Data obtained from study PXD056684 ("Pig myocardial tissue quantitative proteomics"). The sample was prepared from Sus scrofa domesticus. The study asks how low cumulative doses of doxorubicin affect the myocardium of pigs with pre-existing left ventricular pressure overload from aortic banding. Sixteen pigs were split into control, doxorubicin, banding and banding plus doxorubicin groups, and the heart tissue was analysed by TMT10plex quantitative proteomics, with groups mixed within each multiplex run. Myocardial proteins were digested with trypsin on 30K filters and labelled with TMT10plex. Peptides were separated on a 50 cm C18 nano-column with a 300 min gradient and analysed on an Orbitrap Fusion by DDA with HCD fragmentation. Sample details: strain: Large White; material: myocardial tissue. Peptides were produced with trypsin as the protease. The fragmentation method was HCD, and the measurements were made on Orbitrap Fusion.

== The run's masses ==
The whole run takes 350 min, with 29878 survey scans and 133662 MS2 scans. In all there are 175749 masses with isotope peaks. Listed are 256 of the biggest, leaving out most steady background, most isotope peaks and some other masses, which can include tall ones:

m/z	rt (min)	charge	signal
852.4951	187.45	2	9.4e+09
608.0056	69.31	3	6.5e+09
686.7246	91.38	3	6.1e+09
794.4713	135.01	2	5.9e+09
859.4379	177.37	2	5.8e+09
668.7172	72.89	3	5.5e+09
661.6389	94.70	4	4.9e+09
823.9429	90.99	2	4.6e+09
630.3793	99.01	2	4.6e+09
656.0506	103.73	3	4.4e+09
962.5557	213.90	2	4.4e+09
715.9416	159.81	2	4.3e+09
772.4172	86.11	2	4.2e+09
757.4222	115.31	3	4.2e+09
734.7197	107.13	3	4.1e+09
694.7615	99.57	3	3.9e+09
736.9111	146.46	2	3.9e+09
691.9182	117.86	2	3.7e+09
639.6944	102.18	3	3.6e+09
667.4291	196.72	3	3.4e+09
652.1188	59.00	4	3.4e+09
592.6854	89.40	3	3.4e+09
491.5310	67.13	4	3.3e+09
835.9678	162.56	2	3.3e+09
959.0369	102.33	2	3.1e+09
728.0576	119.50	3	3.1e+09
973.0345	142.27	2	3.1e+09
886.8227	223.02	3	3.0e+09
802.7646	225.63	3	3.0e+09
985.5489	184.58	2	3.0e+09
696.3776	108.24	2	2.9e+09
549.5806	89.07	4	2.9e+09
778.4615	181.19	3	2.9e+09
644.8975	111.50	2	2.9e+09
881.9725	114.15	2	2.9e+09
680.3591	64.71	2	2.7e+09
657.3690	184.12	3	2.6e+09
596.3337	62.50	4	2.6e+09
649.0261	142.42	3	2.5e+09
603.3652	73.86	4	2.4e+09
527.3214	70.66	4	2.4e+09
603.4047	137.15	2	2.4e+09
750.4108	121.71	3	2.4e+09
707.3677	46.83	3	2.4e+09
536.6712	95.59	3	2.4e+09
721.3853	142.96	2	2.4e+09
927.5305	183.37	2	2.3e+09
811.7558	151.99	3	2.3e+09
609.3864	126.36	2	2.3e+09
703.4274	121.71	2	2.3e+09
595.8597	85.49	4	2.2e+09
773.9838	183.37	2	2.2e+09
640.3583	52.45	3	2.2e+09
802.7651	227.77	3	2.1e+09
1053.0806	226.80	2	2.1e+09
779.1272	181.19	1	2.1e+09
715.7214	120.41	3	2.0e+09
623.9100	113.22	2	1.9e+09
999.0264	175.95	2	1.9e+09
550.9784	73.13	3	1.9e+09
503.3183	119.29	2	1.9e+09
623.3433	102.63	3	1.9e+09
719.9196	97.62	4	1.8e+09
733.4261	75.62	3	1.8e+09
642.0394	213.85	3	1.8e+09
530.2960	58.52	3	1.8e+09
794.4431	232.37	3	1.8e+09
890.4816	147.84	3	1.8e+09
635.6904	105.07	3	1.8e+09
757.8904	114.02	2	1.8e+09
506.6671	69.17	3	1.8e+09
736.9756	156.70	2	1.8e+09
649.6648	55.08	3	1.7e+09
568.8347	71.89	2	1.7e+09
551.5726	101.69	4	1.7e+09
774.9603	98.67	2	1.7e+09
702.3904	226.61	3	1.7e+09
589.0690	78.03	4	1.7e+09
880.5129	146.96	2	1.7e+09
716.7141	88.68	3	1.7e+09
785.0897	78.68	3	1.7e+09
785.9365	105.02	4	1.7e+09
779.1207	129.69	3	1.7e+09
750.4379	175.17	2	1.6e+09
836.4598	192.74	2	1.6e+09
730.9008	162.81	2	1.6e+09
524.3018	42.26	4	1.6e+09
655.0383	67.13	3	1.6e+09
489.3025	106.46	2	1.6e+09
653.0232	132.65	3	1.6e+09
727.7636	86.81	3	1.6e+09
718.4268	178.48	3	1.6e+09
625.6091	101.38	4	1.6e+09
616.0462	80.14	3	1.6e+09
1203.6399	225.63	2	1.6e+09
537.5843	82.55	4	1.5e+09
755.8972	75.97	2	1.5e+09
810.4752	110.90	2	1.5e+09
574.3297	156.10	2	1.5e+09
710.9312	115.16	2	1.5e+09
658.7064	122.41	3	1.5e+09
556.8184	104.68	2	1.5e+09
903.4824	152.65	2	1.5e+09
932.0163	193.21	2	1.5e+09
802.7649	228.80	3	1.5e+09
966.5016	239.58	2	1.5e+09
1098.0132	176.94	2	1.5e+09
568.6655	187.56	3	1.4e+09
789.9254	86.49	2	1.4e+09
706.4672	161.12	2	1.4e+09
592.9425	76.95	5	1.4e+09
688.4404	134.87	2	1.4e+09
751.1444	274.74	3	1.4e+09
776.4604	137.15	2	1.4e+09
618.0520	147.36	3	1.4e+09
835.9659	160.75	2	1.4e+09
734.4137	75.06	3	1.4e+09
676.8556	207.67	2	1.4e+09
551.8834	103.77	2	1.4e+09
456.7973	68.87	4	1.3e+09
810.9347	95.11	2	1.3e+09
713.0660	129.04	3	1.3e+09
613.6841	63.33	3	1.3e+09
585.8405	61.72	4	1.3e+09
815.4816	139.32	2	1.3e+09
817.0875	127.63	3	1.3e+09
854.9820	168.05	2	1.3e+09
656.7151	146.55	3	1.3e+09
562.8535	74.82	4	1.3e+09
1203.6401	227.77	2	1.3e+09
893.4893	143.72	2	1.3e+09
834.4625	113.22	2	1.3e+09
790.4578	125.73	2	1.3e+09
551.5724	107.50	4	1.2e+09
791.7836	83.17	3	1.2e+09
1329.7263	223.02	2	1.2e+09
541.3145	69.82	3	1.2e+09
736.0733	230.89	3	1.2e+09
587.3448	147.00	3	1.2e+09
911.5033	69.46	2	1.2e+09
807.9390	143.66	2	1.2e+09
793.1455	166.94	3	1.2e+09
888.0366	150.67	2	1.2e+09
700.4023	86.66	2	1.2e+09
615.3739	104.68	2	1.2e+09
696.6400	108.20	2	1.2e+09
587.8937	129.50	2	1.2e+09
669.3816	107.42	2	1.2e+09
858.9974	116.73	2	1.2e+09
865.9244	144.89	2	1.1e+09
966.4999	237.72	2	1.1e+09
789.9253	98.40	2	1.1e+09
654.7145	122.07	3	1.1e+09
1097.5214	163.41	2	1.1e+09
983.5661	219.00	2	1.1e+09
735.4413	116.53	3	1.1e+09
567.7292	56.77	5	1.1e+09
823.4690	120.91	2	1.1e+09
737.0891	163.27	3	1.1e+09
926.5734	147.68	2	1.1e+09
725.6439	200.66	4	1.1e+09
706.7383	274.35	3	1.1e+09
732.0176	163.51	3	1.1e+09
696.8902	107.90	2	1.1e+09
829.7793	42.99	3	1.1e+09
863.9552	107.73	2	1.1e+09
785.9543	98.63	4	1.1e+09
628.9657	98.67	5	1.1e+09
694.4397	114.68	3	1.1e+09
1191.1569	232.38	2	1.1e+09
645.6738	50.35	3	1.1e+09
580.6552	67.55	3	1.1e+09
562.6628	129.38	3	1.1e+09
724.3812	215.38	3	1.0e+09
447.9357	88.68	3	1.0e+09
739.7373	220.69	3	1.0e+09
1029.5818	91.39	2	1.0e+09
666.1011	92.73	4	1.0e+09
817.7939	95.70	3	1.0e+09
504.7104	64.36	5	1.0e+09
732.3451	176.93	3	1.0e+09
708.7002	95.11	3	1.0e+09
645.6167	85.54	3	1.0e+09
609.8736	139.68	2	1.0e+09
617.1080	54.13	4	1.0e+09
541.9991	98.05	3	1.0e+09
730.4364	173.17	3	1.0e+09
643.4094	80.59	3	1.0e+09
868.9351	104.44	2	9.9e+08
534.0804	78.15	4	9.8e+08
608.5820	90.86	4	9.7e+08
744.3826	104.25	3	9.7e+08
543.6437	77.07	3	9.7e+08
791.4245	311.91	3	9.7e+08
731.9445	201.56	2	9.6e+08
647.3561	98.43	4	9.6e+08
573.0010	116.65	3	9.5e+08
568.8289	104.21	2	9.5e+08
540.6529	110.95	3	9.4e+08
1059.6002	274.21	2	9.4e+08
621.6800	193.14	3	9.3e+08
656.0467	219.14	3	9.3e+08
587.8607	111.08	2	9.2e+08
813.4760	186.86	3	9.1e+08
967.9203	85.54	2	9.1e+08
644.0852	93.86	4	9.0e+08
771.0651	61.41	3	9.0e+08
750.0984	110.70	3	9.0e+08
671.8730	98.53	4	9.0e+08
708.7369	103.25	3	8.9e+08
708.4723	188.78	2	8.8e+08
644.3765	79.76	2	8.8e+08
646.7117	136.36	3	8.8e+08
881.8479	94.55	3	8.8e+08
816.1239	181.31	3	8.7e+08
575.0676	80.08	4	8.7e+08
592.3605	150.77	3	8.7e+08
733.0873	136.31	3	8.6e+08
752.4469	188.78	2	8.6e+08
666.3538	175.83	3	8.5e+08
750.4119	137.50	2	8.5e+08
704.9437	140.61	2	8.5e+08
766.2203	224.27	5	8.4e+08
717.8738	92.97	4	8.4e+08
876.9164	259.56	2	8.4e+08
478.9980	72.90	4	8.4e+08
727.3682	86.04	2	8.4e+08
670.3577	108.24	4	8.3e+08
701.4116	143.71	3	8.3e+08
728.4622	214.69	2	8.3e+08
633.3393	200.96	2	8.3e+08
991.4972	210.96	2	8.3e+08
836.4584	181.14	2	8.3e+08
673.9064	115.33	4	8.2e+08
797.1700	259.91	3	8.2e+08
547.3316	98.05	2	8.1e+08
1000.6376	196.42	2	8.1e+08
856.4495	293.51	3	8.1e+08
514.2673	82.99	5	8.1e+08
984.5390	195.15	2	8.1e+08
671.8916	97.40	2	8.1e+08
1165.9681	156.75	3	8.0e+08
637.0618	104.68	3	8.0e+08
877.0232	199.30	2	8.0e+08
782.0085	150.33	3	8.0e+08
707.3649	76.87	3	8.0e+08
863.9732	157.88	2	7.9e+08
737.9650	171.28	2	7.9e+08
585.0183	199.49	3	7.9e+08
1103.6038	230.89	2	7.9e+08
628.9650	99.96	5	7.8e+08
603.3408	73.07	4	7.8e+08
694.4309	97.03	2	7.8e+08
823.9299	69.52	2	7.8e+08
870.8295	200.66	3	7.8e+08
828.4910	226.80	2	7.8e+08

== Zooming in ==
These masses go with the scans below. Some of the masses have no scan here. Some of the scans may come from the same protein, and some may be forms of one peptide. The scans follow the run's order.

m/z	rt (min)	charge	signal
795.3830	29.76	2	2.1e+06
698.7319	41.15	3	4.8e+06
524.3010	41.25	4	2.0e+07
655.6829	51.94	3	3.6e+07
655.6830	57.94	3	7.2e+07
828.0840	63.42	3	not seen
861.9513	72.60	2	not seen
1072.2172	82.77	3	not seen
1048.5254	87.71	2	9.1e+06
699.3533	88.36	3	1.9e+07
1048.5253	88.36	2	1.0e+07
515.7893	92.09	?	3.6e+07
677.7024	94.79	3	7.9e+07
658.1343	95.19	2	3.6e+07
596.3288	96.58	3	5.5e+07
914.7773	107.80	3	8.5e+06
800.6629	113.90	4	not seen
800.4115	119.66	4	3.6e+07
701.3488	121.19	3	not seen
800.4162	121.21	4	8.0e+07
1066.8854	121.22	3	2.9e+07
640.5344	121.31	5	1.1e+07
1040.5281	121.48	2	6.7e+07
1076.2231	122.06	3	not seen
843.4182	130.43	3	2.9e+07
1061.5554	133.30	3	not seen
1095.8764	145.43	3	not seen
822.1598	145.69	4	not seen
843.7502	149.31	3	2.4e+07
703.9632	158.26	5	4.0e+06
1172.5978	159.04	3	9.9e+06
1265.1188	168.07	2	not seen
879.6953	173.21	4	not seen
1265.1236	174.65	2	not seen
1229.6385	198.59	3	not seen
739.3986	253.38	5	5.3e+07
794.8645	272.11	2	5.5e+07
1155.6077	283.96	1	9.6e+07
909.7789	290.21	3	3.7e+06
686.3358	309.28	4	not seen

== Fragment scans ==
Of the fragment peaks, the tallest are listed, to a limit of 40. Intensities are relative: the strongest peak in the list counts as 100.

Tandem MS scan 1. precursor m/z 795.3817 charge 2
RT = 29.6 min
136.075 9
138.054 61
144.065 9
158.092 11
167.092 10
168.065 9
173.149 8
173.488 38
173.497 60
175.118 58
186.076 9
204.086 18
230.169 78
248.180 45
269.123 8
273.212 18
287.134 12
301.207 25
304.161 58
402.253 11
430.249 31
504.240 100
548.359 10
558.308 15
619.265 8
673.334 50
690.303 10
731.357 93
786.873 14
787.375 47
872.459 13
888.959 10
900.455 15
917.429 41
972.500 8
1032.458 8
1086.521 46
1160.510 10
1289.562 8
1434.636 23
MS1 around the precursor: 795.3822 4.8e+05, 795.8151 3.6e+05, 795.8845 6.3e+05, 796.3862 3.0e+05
Candidate sequences:
  [+229.1629]-AEQDNLADAEER (confident, 99%)
Assigned peaks:
mz,ion
175.118,y1
304.161,y2
504.240,y4
619.265,y5
690.303,y6
917.429,y8
1032.458,y9
1160.510,y10
1289.562,y11
301.207,b1
430.249,b2
558.308,b3
673.334,b4
787.375,b5
900.455,b6
1086.521,b8
158.092,y1-NH3
287.134,y2-NH3
273.212,a1
402.253,a2
872.459,a6
786.873,precursor-NH3 2+
230.169,whole tag

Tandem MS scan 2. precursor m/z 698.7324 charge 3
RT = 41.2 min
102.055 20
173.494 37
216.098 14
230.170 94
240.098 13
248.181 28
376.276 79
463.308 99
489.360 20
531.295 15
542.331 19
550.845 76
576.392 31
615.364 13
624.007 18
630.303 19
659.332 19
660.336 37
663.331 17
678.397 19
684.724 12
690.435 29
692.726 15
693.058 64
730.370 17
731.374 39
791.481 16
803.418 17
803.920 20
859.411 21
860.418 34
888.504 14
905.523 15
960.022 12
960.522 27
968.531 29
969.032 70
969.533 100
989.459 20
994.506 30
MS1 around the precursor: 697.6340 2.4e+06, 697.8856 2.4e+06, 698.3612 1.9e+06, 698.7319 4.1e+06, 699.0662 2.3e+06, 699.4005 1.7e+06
Candidate sequences:
  [+229.1629]-RK[+229.1629]LEDEC[+57.0215]SELK[+229.1629] (fairly confident, 90%)
Assigned peaks:
mz,ion
376.276,y1
489.360,y2
994.506,y6
550.845,b5 2+
615.364,b6 2+
803.418,b9 2+
542.331,b5-NH3 2+
692.726,precursor-H2O 3+
693.058,precursor-NH3 3+
102.055,immonium E
230.170,whole tag
803.920,b9 2+ 13C

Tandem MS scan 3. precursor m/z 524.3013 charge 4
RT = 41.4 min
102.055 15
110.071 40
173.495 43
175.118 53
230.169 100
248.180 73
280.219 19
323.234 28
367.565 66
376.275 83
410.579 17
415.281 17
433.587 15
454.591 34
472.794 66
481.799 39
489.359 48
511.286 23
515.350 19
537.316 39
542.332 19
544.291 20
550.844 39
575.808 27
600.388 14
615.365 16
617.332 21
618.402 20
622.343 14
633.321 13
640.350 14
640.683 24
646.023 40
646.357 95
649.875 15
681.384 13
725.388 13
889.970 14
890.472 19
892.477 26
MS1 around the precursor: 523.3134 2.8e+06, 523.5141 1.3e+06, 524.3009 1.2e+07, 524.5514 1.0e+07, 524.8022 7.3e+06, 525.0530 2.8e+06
Candidate sequences:
  [+229.1629]-K[+229.1629]LEDEC[+57.0215]SELK[+229.1629]R (confident, 98%)
Assigned peaks:
mz,ion
175.118,y1
323.234,y3 2+
511.286,y6 2+
575.808,y7 2+
633.321,y8 2+
415.281,b3 2+
472.794,b4 2+
537.316,b5 2+
617.332,b6 2+
515.350,y2-NH3
600.388,internal-ELK[+229.1629]
102.055,immonium E
230.169,whole tag

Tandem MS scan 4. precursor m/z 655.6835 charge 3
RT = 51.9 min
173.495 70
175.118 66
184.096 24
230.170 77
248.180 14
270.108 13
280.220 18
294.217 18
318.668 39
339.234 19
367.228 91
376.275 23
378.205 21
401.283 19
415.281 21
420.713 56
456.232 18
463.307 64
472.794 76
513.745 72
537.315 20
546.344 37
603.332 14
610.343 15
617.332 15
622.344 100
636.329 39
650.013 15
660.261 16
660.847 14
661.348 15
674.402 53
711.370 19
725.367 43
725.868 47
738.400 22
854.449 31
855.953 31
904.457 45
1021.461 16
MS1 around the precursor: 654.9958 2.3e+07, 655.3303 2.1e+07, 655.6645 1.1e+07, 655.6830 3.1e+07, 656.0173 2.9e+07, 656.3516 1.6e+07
Relative to scan 3, the neutral mass is about 129.15 Da lighter. The peaks in common include scan 3's b3 2+, b4 2+, b5 2+, b6 2+ and y1.
Candidate sequences:
  [+229.1629]-K[+229.1629]LEDEC[+57.0215]SELK[+100.0160]R (fairly confident, 90%)
Assigned peaks:
mz,ion
175.118,y1
1021.461,y7
294.217,b1 2+
415.281,b3 2+
472.794,b4 2+
537.315,b5 2+
617.332,b6 2+
660.847,b7 2+
725.367,b8 2+
650.013,precursor-NH3 3+
230.170,whole tag
661.348,b7 2+ 13C
725.868,b8 2+ 13C

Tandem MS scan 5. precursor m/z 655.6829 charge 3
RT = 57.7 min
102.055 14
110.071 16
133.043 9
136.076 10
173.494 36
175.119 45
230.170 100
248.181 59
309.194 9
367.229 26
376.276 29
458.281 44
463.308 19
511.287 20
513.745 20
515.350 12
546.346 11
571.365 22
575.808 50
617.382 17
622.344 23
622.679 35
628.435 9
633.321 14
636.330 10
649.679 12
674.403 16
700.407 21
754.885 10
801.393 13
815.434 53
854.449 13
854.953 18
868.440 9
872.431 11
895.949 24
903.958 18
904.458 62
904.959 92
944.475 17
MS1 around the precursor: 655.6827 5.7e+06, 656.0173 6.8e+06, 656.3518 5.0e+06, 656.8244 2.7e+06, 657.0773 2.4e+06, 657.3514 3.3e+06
Compared with scan 3, the neutral mass is about 129.15 Da lighter. Recurring here: that scan's y1, y6 2+, y7 2+ and y8 2+.
Candidate sequences:
  [+229.1629]-K[+100.0160]LEDEC[+57.0215]SELK[+229.1629]R (fairly confident, 90%)
Assigned peaks:
mz,ion
175.119,y1
511.287,y6 2+
575.808,y7 2+
633.321,y8 2+
458.281,b1
571.365,b2
700.407,b3
815.434,b4
944.475,b5
515.350,y2-NH3
628.435,y3-NH3
649.679,precursor-H2O 3+
102.055,immonium E
133.043,immonium C(cam)
230.170,whole tag

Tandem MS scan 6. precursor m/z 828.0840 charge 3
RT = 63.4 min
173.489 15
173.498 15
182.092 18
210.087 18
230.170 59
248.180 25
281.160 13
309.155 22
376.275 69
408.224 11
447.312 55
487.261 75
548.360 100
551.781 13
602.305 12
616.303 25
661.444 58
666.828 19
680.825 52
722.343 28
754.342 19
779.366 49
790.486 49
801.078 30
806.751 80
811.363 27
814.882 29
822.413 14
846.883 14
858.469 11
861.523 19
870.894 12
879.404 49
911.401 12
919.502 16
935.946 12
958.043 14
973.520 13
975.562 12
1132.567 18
Candidate sequences:
  [+229.1629]-TERLEDEEEM[+15.9949]NAELTAK[+229.1629] (confident, 99%)
Assigned peaks:
mz,ion
376.275,y1
447.312,y2
548.360,y3
661.444,y4
790.486,y5
861.523,y6
975.562,y7
973.520,b6
487.261,b6 2+
551.781,b7 2+
616.303,b8 2+
680.825,b9 2+
754.342,b10 2+
811.363,b11 2+
846.883,b12 2+
911.401,b13 2+
806.751,precursor-CH4SO 3+
822.413,precursor-NH3 3+
230.170,whole tag

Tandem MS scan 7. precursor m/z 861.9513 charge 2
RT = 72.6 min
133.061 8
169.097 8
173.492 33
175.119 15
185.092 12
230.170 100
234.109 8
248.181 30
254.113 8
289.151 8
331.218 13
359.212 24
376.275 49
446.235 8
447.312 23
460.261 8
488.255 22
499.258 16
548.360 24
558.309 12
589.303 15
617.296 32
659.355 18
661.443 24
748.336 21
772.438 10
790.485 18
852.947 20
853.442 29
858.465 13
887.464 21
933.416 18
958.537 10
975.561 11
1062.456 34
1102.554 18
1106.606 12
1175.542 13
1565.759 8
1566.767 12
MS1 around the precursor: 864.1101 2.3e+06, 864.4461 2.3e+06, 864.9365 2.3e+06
Against scan 6, the neutral mass is about 759.34 Da lighter. Shared peaks include scan 6's y1, y2, y3, y4, y5 and y7.
Candidate sequences:
  [+229.1629]-EEEMNAELTAK[+229.1629] (confident, 99%)
Assigned peaks:
mz,ion
376.275,y1
447.312,y2
548.360,y3
661.443,y4
790.485,y5
975.561,y7
1106.606,y8
359.212,b1
488.255,b2
617.296,b3
748.336,b4
933.416,b6
1062.456,b7
1175.542,b8
958.537,y7-NH3
331.218,a1
460.261,a2
589.303,a3
852.947,precursor-H2O 2+
853.442,precursor-NH3 2+
230.170,whole tag

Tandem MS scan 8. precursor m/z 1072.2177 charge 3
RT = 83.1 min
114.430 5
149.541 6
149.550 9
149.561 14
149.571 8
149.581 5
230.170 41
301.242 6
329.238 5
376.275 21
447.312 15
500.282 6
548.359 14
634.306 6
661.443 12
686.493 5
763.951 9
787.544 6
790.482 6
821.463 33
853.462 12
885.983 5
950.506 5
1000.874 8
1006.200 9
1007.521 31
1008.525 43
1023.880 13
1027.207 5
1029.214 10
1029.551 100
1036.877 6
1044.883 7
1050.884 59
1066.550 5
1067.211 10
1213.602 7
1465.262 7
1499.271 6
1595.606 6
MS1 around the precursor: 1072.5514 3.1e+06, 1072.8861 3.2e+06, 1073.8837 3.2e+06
Compared with scan 6, the neutral mass is about 732.40 Da heavier. The peaks in common include that scan's y1, y2, y3, y4 and y5. Shifted by that mass, divided by the ion's charge: that scan's b6 2+ to 853.462 (b10 2+ here).
Candidate sequences:
  [+229.1629]-VK[+229.1629]EM[+15.9949]TERLEDEEEM[+15.9949]NAELTAK[+229.1629] (fairly confident, 90%)
Assigned peaks:
mz,ion
376.275,y1
447.312,y2
548.359,y3
661.443,y4
790.482,y5
329.238,b1
686.493,b2
853.462,b10 2+
301.242,a1
787.544,a3
1050.884,precursor-CH4SO 3+
1066.550,precursor-NH3 3+
230.170,whole tag

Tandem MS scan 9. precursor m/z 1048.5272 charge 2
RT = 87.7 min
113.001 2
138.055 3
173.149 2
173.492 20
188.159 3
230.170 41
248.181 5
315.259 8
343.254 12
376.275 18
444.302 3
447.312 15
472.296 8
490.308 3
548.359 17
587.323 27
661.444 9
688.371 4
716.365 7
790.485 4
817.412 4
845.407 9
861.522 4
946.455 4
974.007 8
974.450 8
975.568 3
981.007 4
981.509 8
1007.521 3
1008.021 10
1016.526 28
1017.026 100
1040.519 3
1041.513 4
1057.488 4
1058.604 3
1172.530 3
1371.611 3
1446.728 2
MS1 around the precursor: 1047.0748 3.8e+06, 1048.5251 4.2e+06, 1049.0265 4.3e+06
Relative to scan 6, the neutral mass is about 386.19 Da lighter. The peaks in common include that scan's y1, y2, y3, y4, y5, y6 and y7. Shifted by that mass: that scan's b6 to 587.323 (b3 here).
Candidate sequences:
  [+229.1629]-LEDEEEM[+15.9949]NAELTAK[+229.1629] (confident, 99%)
Assigned peaks:
mz,ion
376.275,y1
447.312,y2
548.359,y3
661.444,y4
790.485,y5
861.522,y6
975.568,y7
343.254,b1
472.296,b2
587.323,b3
716.365,b4
845.407,b5
974.450,b6
1058.604,y8-CH4SO
1057.488,b7-CH4SO
1371.611,b10-CH4SO
315.259,a1
444.302,a2
688.371,a4
817.412,a5
946.455,a6
1016.526,precursor-CH4SO 2+
230.170,whole tag

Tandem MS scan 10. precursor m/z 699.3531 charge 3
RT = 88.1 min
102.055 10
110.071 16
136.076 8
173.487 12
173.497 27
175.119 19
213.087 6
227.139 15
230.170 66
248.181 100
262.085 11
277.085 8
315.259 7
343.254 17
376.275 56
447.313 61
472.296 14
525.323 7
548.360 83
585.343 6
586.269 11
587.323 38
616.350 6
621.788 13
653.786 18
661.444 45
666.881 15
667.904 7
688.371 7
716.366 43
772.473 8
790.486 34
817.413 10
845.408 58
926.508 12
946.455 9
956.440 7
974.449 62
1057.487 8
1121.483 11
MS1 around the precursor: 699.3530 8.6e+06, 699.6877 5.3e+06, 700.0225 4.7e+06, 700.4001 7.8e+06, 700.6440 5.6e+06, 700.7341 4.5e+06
Same neutral mass as scan 9, at another charge and at about the same time. Shared peaks include that scan's b4, b5, b6, y1, y2, y3, y4 and y5.
Candidate sequences:
  [+229.1629]-LEDEEEM[+15.9949]NAELTAK[+229.1629] (confident, 99%)
Assigned peaks:
mz,ion
376.275,y1
447.313,y2
548.360,y3
661.444,y4
790.486,y5
343.254,b1
472.296,b2
587.323,b3
716.366,b4
845.408,b5
974.449,b6
1121.483,b7
772.473,y5-H2O
956.440,b6-H2O
1057.487,b7-CH4SO
315.259,a1
688.371,a4
817.413,a5
946.455,a6
262.085,internal-M[+15.9949]N
277.085,internal-EM[+15.9949]
102.055,immonium E
230.170,whole tag

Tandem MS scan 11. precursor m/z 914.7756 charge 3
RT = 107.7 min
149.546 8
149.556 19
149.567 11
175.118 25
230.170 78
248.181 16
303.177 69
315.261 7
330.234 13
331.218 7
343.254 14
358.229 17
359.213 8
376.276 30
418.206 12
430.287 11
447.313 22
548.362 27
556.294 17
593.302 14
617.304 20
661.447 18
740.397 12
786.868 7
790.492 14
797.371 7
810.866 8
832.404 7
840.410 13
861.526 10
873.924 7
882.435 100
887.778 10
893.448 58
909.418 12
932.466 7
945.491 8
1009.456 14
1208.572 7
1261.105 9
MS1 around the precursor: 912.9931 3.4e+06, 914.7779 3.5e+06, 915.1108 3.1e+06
Compared with scan 6, the neutral mass is about 260.07 Da heavier. Shared peaks include scan 6's y1, y2, y3, y4, y5 and y6. Shifted by that mass, divided by the ion's charge: that scan's b6 2+ to 617.304 (b8 2+ here), b9 2+ to 810.866 (b11 2+ here).
Candidate sequences:
  [+229.1629]-EMTERLEDEEEM[+15.9949]NAELTAK[+229.1629] (confident, 99%)
Assigned peaks:
mz,ion
376.276,y1
447.313,y2
548.362,y3
661.447,y4
790.492,y5
861.526,y6
359.213,b1
617.304,b8 2+
810.866,b11 2+
430.287,y2-NH3
331.218,a1
893.448,precursor-CH4SO 3+
230.170,whole tag

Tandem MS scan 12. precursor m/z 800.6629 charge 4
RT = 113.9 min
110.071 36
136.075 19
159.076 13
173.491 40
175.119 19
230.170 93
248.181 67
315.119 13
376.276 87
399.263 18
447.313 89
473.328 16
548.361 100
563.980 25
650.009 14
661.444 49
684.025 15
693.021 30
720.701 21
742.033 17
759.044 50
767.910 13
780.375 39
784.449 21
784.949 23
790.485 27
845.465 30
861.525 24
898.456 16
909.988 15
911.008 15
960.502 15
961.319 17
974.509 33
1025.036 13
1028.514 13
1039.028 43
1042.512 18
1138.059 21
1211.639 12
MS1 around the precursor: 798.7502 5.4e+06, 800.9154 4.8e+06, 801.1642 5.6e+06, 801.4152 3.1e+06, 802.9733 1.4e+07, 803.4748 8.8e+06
Relative to scan 8, the neutral mass is about 15.01 Da lighter. The peaks in common include scan 8's y1, y2, y3, y4 and y5.
Candidate sequences:
  [+229.1629]-VK[+229.1629]EMTERLEDEEEM[+15.9949]N[+0.9840]AELTAK[+229.1629] (fairly confident, 85%)
  [+229.1629]-VK[+229.1629]EMTERLEDEEEM[+15.9949]NAELTAK[+229.1629] isolated at M+1 (doubtful, 10%)
Either deamidation, or the instrument picked a heavier isotope.
Assigned peaks, assuming the first:
mz,ion
376.276,y1
447.313,y2
548.361,y3
661.444,y4
790.485,y5
861.525,y6
845.465,b10 2+
563.980,b10 3+
909.988,b11 2+
974.509,b12 2+
650.009,b12 3+
1039.028,b13 2+
693.021,b13 3+
742.033,b14 3+
780.375,b15 3+
399.263,b3-H2O 2+
230.170,whole tag

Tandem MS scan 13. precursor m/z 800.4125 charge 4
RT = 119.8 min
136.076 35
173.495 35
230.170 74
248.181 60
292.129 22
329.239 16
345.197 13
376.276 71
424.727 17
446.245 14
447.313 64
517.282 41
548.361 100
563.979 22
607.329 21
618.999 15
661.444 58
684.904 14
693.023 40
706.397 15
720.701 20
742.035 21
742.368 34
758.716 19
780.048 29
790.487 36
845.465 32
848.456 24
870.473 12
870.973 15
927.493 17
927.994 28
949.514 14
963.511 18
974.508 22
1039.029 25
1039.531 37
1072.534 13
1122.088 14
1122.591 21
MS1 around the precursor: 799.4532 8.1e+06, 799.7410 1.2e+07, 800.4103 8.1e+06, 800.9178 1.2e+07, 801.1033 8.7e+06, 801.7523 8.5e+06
Compared with scan 8, the neutral mass is about 16.01 Da lighter. Recurring here: scan 8's b1, y1, y2, y3, y4 and y5. Moved by the same mass, divided by the ion's charge: scan 8's b10 2+ to 845.465.
Candidate sequences:
  [+229.1629]-VK[+229.1629]EMTERLEDEEEM[+15.9949]NAELTAK[+229.1629] (fairly confident, 90%)
Assigned peaks:
mz,ion
376.276,y1
447.313,y2
548.361,y3
661.444,y4
790.487,y5
329.239,b1
845.465,b10 2+
563.979,b10 3+
974.508,b12 2+
1039.029,b13 2+
693.023,b13 3+
742.035,b14 3+
780.048,b15 3+
230.170,whole tag
742.368,b14 3+ 13C
1039.531,b13 2+ 13C

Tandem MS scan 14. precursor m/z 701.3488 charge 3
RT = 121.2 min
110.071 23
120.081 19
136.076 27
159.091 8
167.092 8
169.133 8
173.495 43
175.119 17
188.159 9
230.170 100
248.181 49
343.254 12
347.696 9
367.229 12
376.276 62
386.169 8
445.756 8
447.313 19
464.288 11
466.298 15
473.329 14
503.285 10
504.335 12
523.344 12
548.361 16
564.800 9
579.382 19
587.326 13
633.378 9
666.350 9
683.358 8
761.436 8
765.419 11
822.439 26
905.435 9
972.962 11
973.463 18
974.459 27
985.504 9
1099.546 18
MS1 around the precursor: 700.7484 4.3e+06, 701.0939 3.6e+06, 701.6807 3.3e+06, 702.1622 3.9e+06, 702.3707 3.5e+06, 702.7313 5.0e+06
Candidate sequences:
  [+229.1629]-LEDEEEMNAELTAK[+229.1629] with a sodium ion in place of a proton (+21.982 Da); the site is not settled (tentative, 40%)
Assigned peaks:
mz,ion
376.276,y1
447.313,y2
548.361,y3
564.800,y8 2+
343.254,b1
587.326,b3
974.459,b6
230.170,whole tag

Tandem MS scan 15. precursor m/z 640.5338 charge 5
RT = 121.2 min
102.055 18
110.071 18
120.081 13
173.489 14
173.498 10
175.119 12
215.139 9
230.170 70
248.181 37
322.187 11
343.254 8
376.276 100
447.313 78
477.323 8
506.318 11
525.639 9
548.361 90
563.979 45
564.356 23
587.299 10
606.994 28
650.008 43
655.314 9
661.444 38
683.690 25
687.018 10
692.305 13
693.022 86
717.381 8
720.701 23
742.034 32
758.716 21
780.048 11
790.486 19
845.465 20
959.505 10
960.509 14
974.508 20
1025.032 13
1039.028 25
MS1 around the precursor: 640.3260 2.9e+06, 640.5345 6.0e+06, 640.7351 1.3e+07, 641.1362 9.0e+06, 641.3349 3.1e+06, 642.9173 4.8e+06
The same neutral mass as scan 13, in a different charge state. Shared peaks include scan 13's b13 3+, b14 3+, b15 3+, y1, y2, y3, y4 and y5.
Candidate sequences:
  [+229.1629]-VK[+229.1629]EMTERLEDEEEM[+15.9949]NAELTAK[+229.1629] (confident, 99%)
Assigned peaks:
mz,ion
376.276,y1
447.313,y2
548.361,y3
661.444,y4
790.486,y5
525.639,b9 3+
845.465,b10 2+
563.979,b10 3+
606.994,b11 3+
974.508,b12 2+
650.008,b12 3+
1039.028,b13 2+
693.022,b13 3+
742.034,b14 3+
780.048,b15 3+
215.139,internal-LT
102.055,immonium E
230.170,whole tag

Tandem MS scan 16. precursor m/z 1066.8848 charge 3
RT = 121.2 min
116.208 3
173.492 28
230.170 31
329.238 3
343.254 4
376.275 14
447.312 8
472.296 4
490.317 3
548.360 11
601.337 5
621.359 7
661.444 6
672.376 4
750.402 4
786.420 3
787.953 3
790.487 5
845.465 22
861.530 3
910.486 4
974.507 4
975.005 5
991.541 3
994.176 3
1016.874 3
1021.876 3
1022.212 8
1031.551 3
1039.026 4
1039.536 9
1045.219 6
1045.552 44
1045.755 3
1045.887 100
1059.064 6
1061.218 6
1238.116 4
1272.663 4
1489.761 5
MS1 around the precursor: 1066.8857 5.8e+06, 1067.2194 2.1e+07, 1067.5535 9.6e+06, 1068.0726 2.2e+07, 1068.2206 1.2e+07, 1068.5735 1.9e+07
The same neutral mass as scan 15, in a different charge state and at about the same time. The peaks in common include scan 15's b10 2+, b12 2+, b13 2+, y1, y2, y3, y4 and y5.
Candidate sequences:
  [+229.1629]-VK[+229.1629]EMTERLEDEEEM[+15.9949]NAELTAK[+229.1629] (confident, 99%)
Assigned peaks:
mz,ion
376.275,y1
447.312,y2
548.360,y3
661.444,y4
790.487,y5
861.530,y6
329.238,b1
787.953,b9 2+
845.465,b10 2+
974.507,b12 2+
1039.026,b13 2+
1045.552,precursor-CH4SO 3+
1061.218,precursor-NH3 3+
230.170,whole tag
975.005,b12 2+ 13C
1039.536,b13 2+ 13C
1045.887,precursor-CH4SO 3+ 13C

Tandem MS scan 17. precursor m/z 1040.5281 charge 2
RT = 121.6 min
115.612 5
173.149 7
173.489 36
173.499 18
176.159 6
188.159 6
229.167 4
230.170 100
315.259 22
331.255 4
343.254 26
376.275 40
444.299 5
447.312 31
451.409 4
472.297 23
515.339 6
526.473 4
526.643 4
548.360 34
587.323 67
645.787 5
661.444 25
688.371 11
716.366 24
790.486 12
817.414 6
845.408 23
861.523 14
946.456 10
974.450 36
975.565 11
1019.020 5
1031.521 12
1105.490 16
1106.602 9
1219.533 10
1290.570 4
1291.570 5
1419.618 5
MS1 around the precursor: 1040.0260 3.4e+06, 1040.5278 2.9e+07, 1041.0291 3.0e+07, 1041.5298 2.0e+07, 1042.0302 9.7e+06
Compared with scan 10, the neutral mass is about 16.00 Da lighter. Recurring here: scan 10's b4, b5, b6, y1, y2, y3, y4 and y5. Moved by the same mass: scan 10's b7 to 1105.490.
Candidate sequences:
  [+229.1629]-LEDEEEMNAELTAK[+229.1629] (confident, 99%)
Assigned peaks:
mz,ion
376.275,y1
447.312,y2
548.360,y3
661.444,y4
790.486,y5
861.523,y6
975.565,y7
1106.602,y8
343.254,b1
472.297,b2
587.323,b3
716.366,b4
845.408,b5
974.450,b6
1105.490,b7
1219.533,b8
1290.570,b9
1419.618,b10
315.259,a1
444.299,a2
688.371,a4
817.414,a5
946.456,a6
1031.521,precursor-H2O 2+
230.170,whole tag
1291.570,b9 13C

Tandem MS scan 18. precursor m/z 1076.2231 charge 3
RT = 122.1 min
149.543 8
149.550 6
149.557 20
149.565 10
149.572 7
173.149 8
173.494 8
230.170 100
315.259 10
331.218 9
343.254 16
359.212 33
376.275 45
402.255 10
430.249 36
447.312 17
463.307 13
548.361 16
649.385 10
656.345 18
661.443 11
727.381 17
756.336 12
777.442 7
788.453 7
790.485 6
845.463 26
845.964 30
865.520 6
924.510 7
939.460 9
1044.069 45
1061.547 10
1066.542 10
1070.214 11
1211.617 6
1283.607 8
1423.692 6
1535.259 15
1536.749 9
Candidate sequences:
  [+229.1629]-VK[+229.1629]EMTERLEDEE[+43.9898]EMNAELTAK[+229.1629] (doubtful, 10%)
  [+229.1629]-VK[+229.1629]EMTERLEDE[+43.9898]EEMNAELTAK[+229.1629] (doubtful, 10%)
  [+229.1629]-VK[+229.1629]EMTERLEDEEE[+43.9898]MNAELTAK[+229.1629] (doubtful, 10%)
Same sequence; the site is what is uncertain.
Assigned peaks, assuming the first:
mz,ion
376.275,y1
447.312,y2
548.361,y3
661.443,y4
790.485,y5
845.463,b10 2+
1283.607,b17 2+
1070.214,precursor-H2O 3+
230.170,whole tag
845.964,b10 2+ 13C

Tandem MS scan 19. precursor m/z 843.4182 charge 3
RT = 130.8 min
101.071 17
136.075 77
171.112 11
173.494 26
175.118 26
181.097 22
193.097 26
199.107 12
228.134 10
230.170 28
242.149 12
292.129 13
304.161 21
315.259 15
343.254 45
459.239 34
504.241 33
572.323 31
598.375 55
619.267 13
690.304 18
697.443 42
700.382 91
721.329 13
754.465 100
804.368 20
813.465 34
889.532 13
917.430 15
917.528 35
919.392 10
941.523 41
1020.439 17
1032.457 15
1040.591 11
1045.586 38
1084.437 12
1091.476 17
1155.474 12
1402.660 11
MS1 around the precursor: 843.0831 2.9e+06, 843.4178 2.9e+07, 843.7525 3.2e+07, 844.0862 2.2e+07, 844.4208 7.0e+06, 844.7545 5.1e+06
Against scan 1, this peptide measures about 938.48 Da heavier. Shared peaks include that scan's y1, y2, y4, y5, y6, y8 and y9.
Candidate sequences:
  [+229.1629]-NDLQLQVQAEQDNLADAEER (confident, 99%)
Assigned peaks:
mz,ion
175.118,y1
304.161,y2
504.241,y4
619.267,y5
690.304,y6
917.430,y8
1032.457,y9
459.239,b2
572.323,b3
700.382,b4
813.465,b5
941.523,b6
1040.591,b7
101.071,immonium Q
230.170,whole tag

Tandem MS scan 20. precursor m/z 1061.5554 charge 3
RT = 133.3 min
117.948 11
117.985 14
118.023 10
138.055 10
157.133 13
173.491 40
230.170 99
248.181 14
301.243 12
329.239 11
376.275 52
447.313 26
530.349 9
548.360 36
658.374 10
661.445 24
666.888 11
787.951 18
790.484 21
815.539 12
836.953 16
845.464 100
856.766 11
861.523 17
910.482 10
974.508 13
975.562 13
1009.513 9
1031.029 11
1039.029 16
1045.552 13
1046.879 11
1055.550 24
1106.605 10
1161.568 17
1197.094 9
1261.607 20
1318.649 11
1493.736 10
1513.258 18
Compared with scan 13, this peptide measures about 15.98 Da lighter. Shared peaks include scan 13's b10 2+, b12 2+, b13 2+, y1, y2, y3, y4 and y5.
Candidate sequences:
  [+229.1629]-VK[+229.1629]EMTERLEDEEEMNAELTAK[+229.1629] (confident, 99%)
Assigned peaks:
mz,ion
376.275,y1
447.313,y2
548.360,y3
661.445,y4
790.484,y5
861.523,y6
975.562,y7
1106.605,y8
1493.736,y11
329.239,b1
815.539,b3
666.888,b7 2+
787.951,b9 2+
845.464,b10 2+
974.508,b12 2+
1039.029,b13 2+
1161.568,b15 2+
1197.094,b16 2+
1261.607,b17 2+
530.349,y3-H2O
658.374,b7-NH3 2+
836.953,b10-NH3 2+
301.243,a1
1055.550,precursor-H2O 3+
230.170,whole tag

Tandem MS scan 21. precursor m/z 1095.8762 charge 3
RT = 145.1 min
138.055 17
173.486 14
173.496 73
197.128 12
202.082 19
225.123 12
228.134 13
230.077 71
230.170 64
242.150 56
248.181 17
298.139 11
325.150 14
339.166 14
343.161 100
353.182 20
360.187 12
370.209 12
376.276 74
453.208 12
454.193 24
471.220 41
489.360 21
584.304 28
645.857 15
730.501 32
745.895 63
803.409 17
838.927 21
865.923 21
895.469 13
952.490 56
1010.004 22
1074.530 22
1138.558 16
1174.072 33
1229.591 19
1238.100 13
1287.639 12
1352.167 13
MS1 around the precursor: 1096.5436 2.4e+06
Candidate sequences:
  NDLQLQVQAEQDNLADAEERC[+57.0215]DQLIK[+229.1629] (confident, 99%)
Assigned peaks:
mz,ion
376.276,y1
489.360,y2
730.501,y4
645.857,y8 2+
745.895,y10 2+
803.409,y11 2+
838.927,y12 2+
895.469,y13 2+
952.490,y14 2+
1010.004,y15 2+
1138.558,y17 2+
1174.072,y18 2+
1238.100,y19 2+
1287.639,y20 2+
230.077,b2
343.161,b3
471.220,b4
584.304,b5
1229.591,y19-NH3 2+
325.150,b3-H2O
453.208,b4-H2O
454.193,b4-NH3
202.082,a2
228.134,internal-QV
242.150,internal-LQ
370.209,internal-QLQ
230.170,whole tag

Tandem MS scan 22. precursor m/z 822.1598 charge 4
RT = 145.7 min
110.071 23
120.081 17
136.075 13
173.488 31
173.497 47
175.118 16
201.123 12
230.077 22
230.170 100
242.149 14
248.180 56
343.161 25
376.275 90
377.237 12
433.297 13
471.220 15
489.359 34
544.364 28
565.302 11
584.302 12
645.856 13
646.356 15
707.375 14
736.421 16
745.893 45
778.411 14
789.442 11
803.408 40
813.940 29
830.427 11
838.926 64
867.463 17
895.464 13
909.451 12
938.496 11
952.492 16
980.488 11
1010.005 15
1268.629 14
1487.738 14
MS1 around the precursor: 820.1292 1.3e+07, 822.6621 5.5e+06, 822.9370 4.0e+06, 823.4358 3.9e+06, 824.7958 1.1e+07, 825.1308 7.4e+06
Same neutral mass as scan 21, in a different charge state. Recurring here: that scan's y2, y8 2+, y10 2+, y11 2+, y12 2+, y13 2+, y14 2+ and y15 2+.
Candidate sequences:
  NDLQLQVQAEQDNLADAEERC[+57.0215]DQLIK[+229.1629] (confident, 99%)
Assigned peaks:
mz,ion
376.275,y1
489.359,y2
645.856,y8 2+
745.893,y10 2+
803.408,y11 2+
838.926,y12 2+
895.464,y13 2+
952.492,y14 2+
1010.005,y15 2+
230.077,b2
343.161,b3
471.220,b4
584.302,b5
242.149,internal-LQ
230.170,whole tag
646.356,y8 2+ 13C

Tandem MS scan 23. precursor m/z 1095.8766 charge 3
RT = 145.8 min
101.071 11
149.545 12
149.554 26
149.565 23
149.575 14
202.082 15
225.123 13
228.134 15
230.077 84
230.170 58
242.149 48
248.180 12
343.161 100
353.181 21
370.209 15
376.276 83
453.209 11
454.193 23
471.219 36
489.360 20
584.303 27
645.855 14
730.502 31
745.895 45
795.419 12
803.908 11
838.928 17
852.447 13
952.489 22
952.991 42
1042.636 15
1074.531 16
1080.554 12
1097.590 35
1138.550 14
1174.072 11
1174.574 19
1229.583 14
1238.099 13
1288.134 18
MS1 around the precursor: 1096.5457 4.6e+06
Same precursor as scan 21. Shared peaks include that scan's y4, y8 2+, y10 2+, y12 2+, y14 2+, y17 2+, y18 2+ and y19 2+.
Candidate sequences:
  NDLQLQVQAEQDNLADAEERC[+57.0215]DQLIK[+229.1629] (confident, 99%)
Assigned peaks:
mz,ion
376.276,y1
489.360,y2
730.502,y4
645.855,y8 2+
745.895,y10 2+
838.928,y12 2+
952.489,y14 2+
1138.550,y17 2+
1174.072,y18 2+
1238.099,y19 2+
230.077,b2
343.161,b3
471.219,b4
584.303,b5
1229.583,y19-NH3 2+
453.209,b4-H2O
454.193,b4-NH3
202.082,a2
228.134,internal-QV
242.149,internal-LQ
370.209,internal-QLQ
101.071,immonium Q
230.170,whole tag
952.991,y14 2+ 13C
1174.574,y18 2+ 13C

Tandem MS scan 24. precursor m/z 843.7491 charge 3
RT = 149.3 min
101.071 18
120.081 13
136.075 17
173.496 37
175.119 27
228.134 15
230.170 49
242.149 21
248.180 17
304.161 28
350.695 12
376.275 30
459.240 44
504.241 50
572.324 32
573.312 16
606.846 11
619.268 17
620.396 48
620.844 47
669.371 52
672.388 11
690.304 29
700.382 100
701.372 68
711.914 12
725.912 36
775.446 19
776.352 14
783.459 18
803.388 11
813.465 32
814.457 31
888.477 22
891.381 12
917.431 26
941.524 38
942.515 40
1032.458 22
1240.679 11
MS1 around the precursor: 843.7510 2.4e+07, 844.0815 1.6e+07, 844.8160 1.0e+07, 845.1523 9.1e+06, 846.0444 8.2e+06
Candidate sequences:
  [+229.1629]-NDLQLQVQ[+0.9840]AEQDNLADAEER (tentative, 50%)
  [+229.1629]-NDLQLQVQAEQDNLADAEER isolated at M+1 (doubtful, 30%)
  [+229.1629]-NDLQLQ[+0.9840]VQAEQDNLADAEER (doubtful, 15%)
Assigned peaks, assuming the first:
mz,ion
175.119,y1
304.161,y2
504.241,y4
619.268,y5
690.304,y6
803.388,y7
917.431,y8
1032.458,y9
459.240,b2
572.324,b3
700.382,b4
813.465,b5
941.524,b6
1240.679,b9
672.388,a4
228.134,internal-QV
242.149,internal-LQ
101.071,immonium Q
230.170,whole tag

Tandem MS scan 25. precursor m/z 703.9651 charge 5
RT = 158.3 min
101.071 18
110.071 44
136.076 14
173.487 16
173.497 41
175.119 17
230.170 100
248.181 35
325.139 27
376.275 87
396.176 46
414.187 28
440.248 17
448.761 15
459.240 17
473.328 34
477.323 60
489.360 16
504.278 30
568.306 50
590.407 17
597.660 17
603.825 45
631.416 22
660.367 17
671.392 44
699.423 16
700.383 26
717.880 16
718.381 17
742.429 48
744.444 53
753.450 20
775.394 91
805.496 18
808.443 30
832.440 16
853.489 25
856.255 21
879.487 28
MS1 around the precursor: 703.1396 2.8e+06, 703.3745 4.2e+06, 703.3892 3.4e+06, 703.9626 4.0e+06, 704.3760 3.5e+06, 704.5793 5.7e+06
Candidate sequences:
  [+229.1629]-NDLQLQVQAEQDNLADAEERC[+57.0215]DQLIK[+229.1629] isolated at M+1 (tentative, 55%)
Assigned peaks:
mz,ion
376.275,y1
489.360,y2
459.240,b2
700.383,b4
101.071,immonium Q
230.170,whole tag

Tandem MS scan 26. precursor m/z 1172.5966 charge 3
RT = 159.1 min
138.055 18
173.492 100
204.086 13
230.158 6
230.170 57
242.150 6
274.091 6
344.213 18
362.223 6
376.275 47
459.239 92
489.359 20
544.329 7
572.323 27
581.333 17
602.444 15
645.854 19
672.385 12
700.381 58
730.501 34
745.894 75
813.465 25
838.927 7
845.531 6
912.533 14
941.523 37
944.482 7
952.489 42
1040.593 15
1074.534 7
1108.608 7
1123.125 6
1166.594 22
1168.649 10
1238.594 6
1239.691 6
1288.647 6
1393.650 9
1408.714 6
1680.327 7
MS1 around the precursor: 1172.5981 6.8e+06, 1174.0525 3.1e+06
Candidate sequences:
  [+229.1629]-NDLQLQVQAEQ[+0.9840]DNLADAEERC[+57.0215]DQLIK[+229.1629] (tentative, 40%)
  [+229.1629]-NDLQLQVQAEQDN[+0.9840]LADAEERC[+57.0215]DQLIK[+229.1629] (tentative, 40%)
  [+229.1629]-NDLQLQVQAEQDNLADAEERC[+57.0215]DQLIK[+229.1629] isolated at M+1 (doubtful, 15%)
Assigned peaks, assuming the first:
mz,ion
376.275,y1
489.359,y2
602.444,y3
730.501,y4
845.531,y5
581.333,y7 2+
645.854,y8 2+
745.894,y10 2+
838.927,y12 2+
952.489,y14 2+
1074.534,y16 2+
1238.594,y19 2+
344.213,b1
459.239,b2
572.323,b3
700.381,b4
813.465,b5
941.523,b6
1040.593,b7
1168.649,b8
1239.691,b9
1393.650,b22 2+
544.329,a3
672.385,a4
1166.594,precursor-H2O 3+
242.150,internal-LQ
230.170,whole tag

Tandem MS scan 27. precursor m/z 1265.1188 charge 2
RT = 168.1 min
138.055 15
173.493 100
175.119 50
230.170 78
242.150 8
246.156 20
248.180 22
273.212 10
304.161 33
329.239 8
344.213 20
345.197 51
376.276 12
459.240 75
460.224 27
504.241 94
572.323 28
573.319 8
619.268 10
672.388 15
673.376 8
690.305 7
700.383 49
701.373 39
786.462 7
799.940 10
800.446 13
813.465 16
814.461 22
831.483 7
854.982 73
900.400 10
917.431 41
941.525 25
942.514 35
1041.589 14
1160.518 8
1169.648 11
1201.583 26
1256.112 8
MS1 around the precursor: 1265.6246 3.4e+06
Relative to scan 19, the neutral mass is about 0.99 Da heavier. Shared peaks include scan 19's b4, b5, y1, y2, y4, y5, y6 and y8. Shifted by that mass: that scan's b6 to 942.514.
Candidate sequences:
  [+229.1629]-NDLQLQ[+0.9840]VQAEQDNLADAEER (leaning, 70%)
  [+229.1629]-NDLQLQVQ[+0.9840]AEQDNLADAEER (doubtful, 10%)
  [+229.1629]-NDLQ[+0.9840]LQVQAEQDNLADAEER (doubtful, 5%)
  [+229.1629]-NDLQLQVQAEQDNLADAEER isolated at M+1 (doubtful, 5%)
Assigned peaks, assuming the first:
mz,ion
175.119,y1
304.161,y2
504.241,y4
619.268,y5
690.305,y6
917.431,y8
1160.518,y10
344.213,b1
459.240,b2
572.323,b3
700.383,b4
813.465,b5
942.514,b6
900.400,y8-NH3
672.388,a4
1256.112,precursor-H2O 2+
242.150,internal-LQ
230.170,whole tag

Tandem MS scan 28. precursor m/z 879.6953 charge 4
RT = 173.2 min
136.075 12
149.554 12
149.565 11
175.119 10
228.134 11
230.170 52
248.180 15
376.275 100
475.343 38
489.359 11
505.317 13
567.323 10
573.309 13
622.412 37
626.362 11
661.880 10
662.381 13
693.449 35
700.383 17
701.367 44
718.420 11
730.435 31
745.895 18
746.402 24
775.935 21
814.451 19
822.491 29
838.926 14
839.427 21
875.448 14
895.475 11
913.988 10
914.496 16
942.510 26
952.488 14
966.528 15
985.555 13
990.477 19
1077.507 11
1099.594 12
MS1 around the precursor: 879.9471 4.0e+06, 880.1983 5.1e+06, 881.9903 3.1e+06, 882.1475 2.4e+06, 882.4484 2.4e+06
Relative to scan 22, this peptide measures about 230.14 Da heavier. The peaks in common include that scan's y1, y2, y10 2+, y12 2+, y13 2+ and y14 2+. Moved by the same mass: that scan's b3 to 573.309, b4 to 701.367, b5 to 814.451.
Candidate sequences:
  [+229.1629]-N[+0.9840]DLQLQVQAEQDNLADAEERC[+57.0215]DQLIK[+229.1629] (fairly confident, 85%)
Assigned peaks:
mz,ion
376.275,y1
489.359,y2
745.895,y10 2+
838.926,y12 2+
895.475,y13 2+
952.488,y14 2+
573.309,b3
701.367,b4
814.451,b5
942.510,b6
875.448,precursor-NH3 4+
230.170,whole tag
746.402,y10 2+ 13C
839.427,y12 2+ 13C

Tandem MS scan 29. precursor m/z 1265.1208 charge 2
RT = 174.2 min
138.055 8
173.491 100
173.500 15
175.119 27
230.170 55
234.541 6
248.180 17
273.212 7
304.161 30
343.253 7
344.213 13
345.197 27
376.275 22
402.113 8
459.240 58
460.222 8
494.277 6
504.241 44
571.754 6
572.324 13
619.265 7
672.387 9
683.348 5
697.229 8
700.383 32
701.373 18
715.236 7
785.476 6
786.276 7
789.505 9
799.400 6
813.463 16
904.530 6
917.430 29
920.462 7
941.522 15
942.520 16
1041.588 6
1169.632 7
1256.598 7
Against scan 19, this peptide measures about 0.99 Da heavier. Shared peaks include that scan's b3, b4, b5, y1, y2, y4, y5 and y8.
Candidate sequences:
  [+229.1629]-NDLQLQ[+0.9840]VQAEQDNLADAEER (tentative, 55%)
  [+229.1629]-NDLQLQVQ[+0.9840]AEQDNLADAEER (doubtful, 20%)
  [+229.1629]-NDLQLQVQAEQDNLADAEER isolated at M+1 (doubtful, 15%)
Assigned peaks, assuming the first:
mz,ion
175.119,y1
304.161,y2
504.241,y4
619.265,y5
917.430,y8
344.213,b1
459.240,b2
572.324,b3
700.383,b4
813.463,b5
1169.632,b8
571.754,y10-H2O 2+
672.387,a4
785.476,a5
1256.598,precursor-NH3 2+
230.170,whole tag

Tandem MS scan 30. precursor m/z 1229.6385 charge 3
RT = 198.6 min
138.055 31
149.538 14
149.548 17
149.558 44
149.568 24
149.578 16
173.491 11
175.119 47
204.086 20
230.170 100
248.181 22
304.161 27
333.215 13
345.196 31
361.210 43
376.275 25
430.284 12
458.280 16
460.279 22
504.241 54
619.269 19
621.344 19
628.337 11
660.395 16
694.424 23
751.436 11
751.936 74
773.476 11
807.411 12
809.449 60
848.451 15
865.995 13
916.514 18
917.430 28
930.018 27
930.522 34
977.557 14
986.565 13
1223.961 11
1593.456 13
Compared with scan 19, this peptide measures about 1158.66 Da heavier. The peaks in common include that scan's y1, y2, y4, y5 and y8.
Candidate sequences:
  [+229.1629]-MVSLLQEK[+229.1629]N[+0.9840]DLQLQVQAEQDNLADAEER (fairly confident, 95%)
Assigned peaks:
mz,ion
175.119,y1
304.161,y2
504.241,y4
619.269,y5
917.430,y8
361.210,b1
460.279,b2
660.395,b4
773.476,b5
694.424,b8 2+
751.936,b9 2+
809.449,b10 2+
865.995,b11 2+
930.018,b12 2+
986.565,b13 2+
977.557,b13-H2O 2+
333.215,a1
1223.961,precursor-NH3 3+
230.170,whole tag
930.522,b12 2+ 13C

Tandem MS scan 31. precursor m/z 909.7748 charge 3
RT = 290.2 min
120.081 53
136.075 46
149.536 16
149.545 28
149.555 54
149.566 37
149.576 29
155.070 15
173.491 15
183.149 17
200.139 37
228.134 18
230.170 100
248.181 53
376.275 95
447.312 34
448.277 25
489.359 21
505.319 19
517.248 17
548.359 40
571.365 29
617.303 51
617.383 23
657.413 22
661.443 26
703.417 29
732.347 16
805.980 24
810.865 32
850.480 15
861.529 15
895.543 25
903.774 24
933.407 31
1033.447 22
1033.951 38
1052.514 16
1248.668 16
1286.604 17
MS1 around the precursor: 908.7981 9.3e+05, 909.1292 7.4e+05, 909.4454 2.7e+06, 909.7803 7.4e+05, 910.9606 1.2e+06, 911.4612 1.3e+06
Candidate sequences:
  [+229.1629]-EMTERLEDEEEMN[+0.9840]AELTAK[+229.1629] (doubtful, 30%)
  [+229.1629]-EMTERLEDEEEMNAELTAK[+229.1629] isolated at M+1 (doubtful, 10%)
Assigned peaks, assuming the first:
mz,ion
376.275,y1
447.312,y2
548.359,y3
661.443,y4
861.529,y6
617.303,b8 2+
810.865,b11 2+
903.774,precursor-H2O 3+
230.170,whole tag

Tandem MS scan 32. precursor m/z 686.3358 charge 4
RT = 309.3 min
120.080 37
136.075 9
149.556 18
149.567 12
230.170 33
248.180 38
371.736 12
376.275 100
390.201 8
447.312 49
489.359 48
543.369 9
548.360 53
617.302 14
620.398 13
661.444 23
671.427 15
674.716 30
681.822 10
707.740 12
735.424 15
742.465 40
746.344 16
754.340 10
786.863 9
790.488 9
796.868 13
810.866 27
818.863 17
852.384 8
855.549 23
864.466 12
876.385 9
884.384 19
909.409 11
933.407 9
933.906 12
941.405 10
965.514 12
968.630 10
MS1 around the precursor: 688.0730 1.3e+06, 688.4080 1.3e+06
Same neutral mass as scan 11, at another charge, but 202 min later. Shared peaks include that scan's b8 2+, b11 2+, y1, y2, y3, y4 and y5.
Candidate sequences:
  [+229.1629]-EMTERLEDEEEM[+15.9949]NAELTAK[+229.1629] (confident, 98%)
Assigned peaks:
mz,ion
376.275,y1
447.312,y2
548.360,y3
661.444,y4
790.488,y5
617.302,b8 2+
681.822,b9 2+
746.344,b10 2+
810.866,b11 2+
884.384,b12 2+
941.405,b13 2+
230.170,whole tag

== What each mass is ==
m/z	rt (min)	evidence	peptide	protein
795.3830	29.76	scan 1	[+229.1629]-AEQDNLADAEER	MYH7
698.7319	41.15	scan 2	[+229.1629]-RK[+229.1629]LEDEC[+57.0215]SELK[+229.1629]	MYH7 (or a close relative)
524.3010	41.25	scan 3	[+229.1629]-K[+229.1629]LEDEC[+57.0215]SELK[+229.1629]R	MYH7
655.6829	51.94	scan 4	[+229.1629]-K[+229.1629]LEDEC[+57.0215]SELK[+100.0160]R	MYH7
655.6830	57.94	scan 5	[+229.1629]-K[+100.0160]LEDEC[+57.0215]SELK[+229.1629]R	MYH7
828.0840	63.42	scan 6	[+229.1629]-TERLEDEEEM[+15.9949]NAELTAK[+229.1629]	MYH7
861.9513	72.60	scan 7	[+229.1629]-EEEMNAELTAK[+229.1629]	MYH7
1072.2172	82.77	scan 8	[+229.1629]-VK[+229.1629]EM[+15.9949]TERLEDEEEM[+15.9949]NAELTAK[+229.1629]	MYH7
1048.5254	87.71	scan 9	[+229.1629]-LEDEEEM[+15.9949]NAELTAK[+229.1629]	MYH7
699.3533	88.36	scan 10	[+229.1629]-LEDEEEM[+15.9949]NAELTAK[+229.1629]	MYH7
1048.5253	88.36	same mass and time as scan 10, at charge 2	[+229.1629]-LEDEEEM[+15.9949]NAELTAK[+229.1629]	MYH7
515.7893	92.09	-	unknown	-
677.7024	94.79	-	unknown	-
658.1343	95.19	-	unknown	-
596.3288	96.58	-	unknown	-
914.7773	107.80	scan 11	[+229.1629]-EMTERLEDEEEM[+15.9949]NAELTAK[+229.1629]	MYH7
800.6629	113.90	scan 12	[+229.1629]-VK[+229.1629]EMTERLEDEEEM[+15.9949]N[+0.9840]AELTAK[+229.1629]	MYH7
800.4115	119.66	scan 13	[+229.1629]-VK[+229.1629]EMTERLEDEEEM[+15.9949]NAELTAK[+229.1629]	MYH7
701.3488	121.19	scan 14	[+229.1629]-LEDEEEMNAELTAK[+229.1629] with a sodium ion in place of a proton (+21.982 Da); the site is not settled (only a guess)	MYH7, if the peptide is right
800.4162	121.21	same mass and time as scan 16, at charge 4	[+229.1629]-VK[+229.1629]EMTERLEDEEEM[+15.9949]NAELTAK[+229.1629]	MYH7
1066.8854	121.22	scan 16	[+229.1629]-VK[+229.1629]EMTERLEDEEEM[+15.9949]NAELTAK[+229.1629]	MYH7
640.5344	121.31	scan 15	[+229.1629]-VK[+229.1629]EMTERLEDEEEM[+15.9949]NAELTAK[+229.1629]	MYH7
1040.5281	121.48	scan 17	[+229.1629]-LEDEEEMNAELTAK[+229.1629]	MYH7
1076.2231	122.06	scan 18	[+229.1629]-VK[+229.1629]EMTERLEDEE[+43.9898]EMNAELTAK[+229.1629] (only a guess)	MYH7, if the peptide is right
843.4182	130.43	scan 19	[+229.1629]-NDLQLQVQAEQDNLADAEER	MYH7
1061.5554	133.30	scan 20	[+229.1629]-VK[+229.1629]EMTERLEDEEEMNAELTAK[+229.1629]	MYH7
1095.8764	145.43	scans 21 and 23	NDLQLQVQAEQDNLADAEERC[+57.0215]DQLIK[+229.1629]	MYH7
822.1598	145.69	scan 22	NDLQLQVQAEQDNLADAEERC[+57.0215]DQLIK[+229.1629]	MYH7
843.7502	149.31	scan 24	[+229.1629]-NDLQLQVQ[+0.9840]AEQDNLADAEER (modification uncertain)	MYH7
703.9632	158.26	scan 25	[+229.1629]-NDLQLQVQAEQDNLADAEERC[+57.0215]DQLIK[+229.1629] isolated at M+1 (uncertain)	MYH7, if the peptide is right
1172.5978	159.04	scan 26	[+229.1629]-NDLQLQVQAEQ[+0.9840]DNLADAEERC[+57.0215]DQLIK[+229.1629] (modification uncertain)	MYH7
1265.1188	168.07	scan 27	[+229.1629]-NDLQLQ[+0.9840]VQAEQDNLADAEER (modification uncertain)	MYH7
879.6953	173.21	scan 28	[+229.1629]-N[+0.9840]DLQLQVQAEQDNLADAEERC[+57.0215]DQLIK[+229.1629]	MYH7
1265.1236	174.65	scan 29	[+229.1629]-NDLQLQ[+0.9840]VQAEQDNLADAEER (modification uncertain)	MYH7
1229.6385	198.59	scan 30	[+229.1629]-MVSLLQEK[+229.1629]N[+0.9840]DLQLQVQAEQDNLADAEER	MYH7
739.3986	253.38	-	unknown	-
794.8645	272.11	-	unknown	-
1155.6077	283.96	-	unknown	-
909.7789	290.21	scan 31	[+229.1629]-EMTERLEDEEEMN[+0.9840]AELTAK[+229.1629] (only a guess)	MYH7, if the peptide is right
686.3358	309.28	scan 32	[+229.1629]-EMTERLEDEEEM[+15.9949]NAELTAK[+229.1629]	MYH7

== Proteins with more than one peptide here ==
- Scans 1, 2, 3, 4, 5, 6, 7, 8, 9, 10, 11, 12, 13, 15, 16, 17, 19, 20, 21, 22, 23, 24, 26, 27, 28, 29, 30 and 32: 11 peptides of Myosin-7 (MYH7, P79293). These scans cover residues 877-910, 919-939 and 941-952 of its 1935 residues. 1 of the peptides could also come from a close relative. Scans 14, 18, 25 and 31 may belong here too.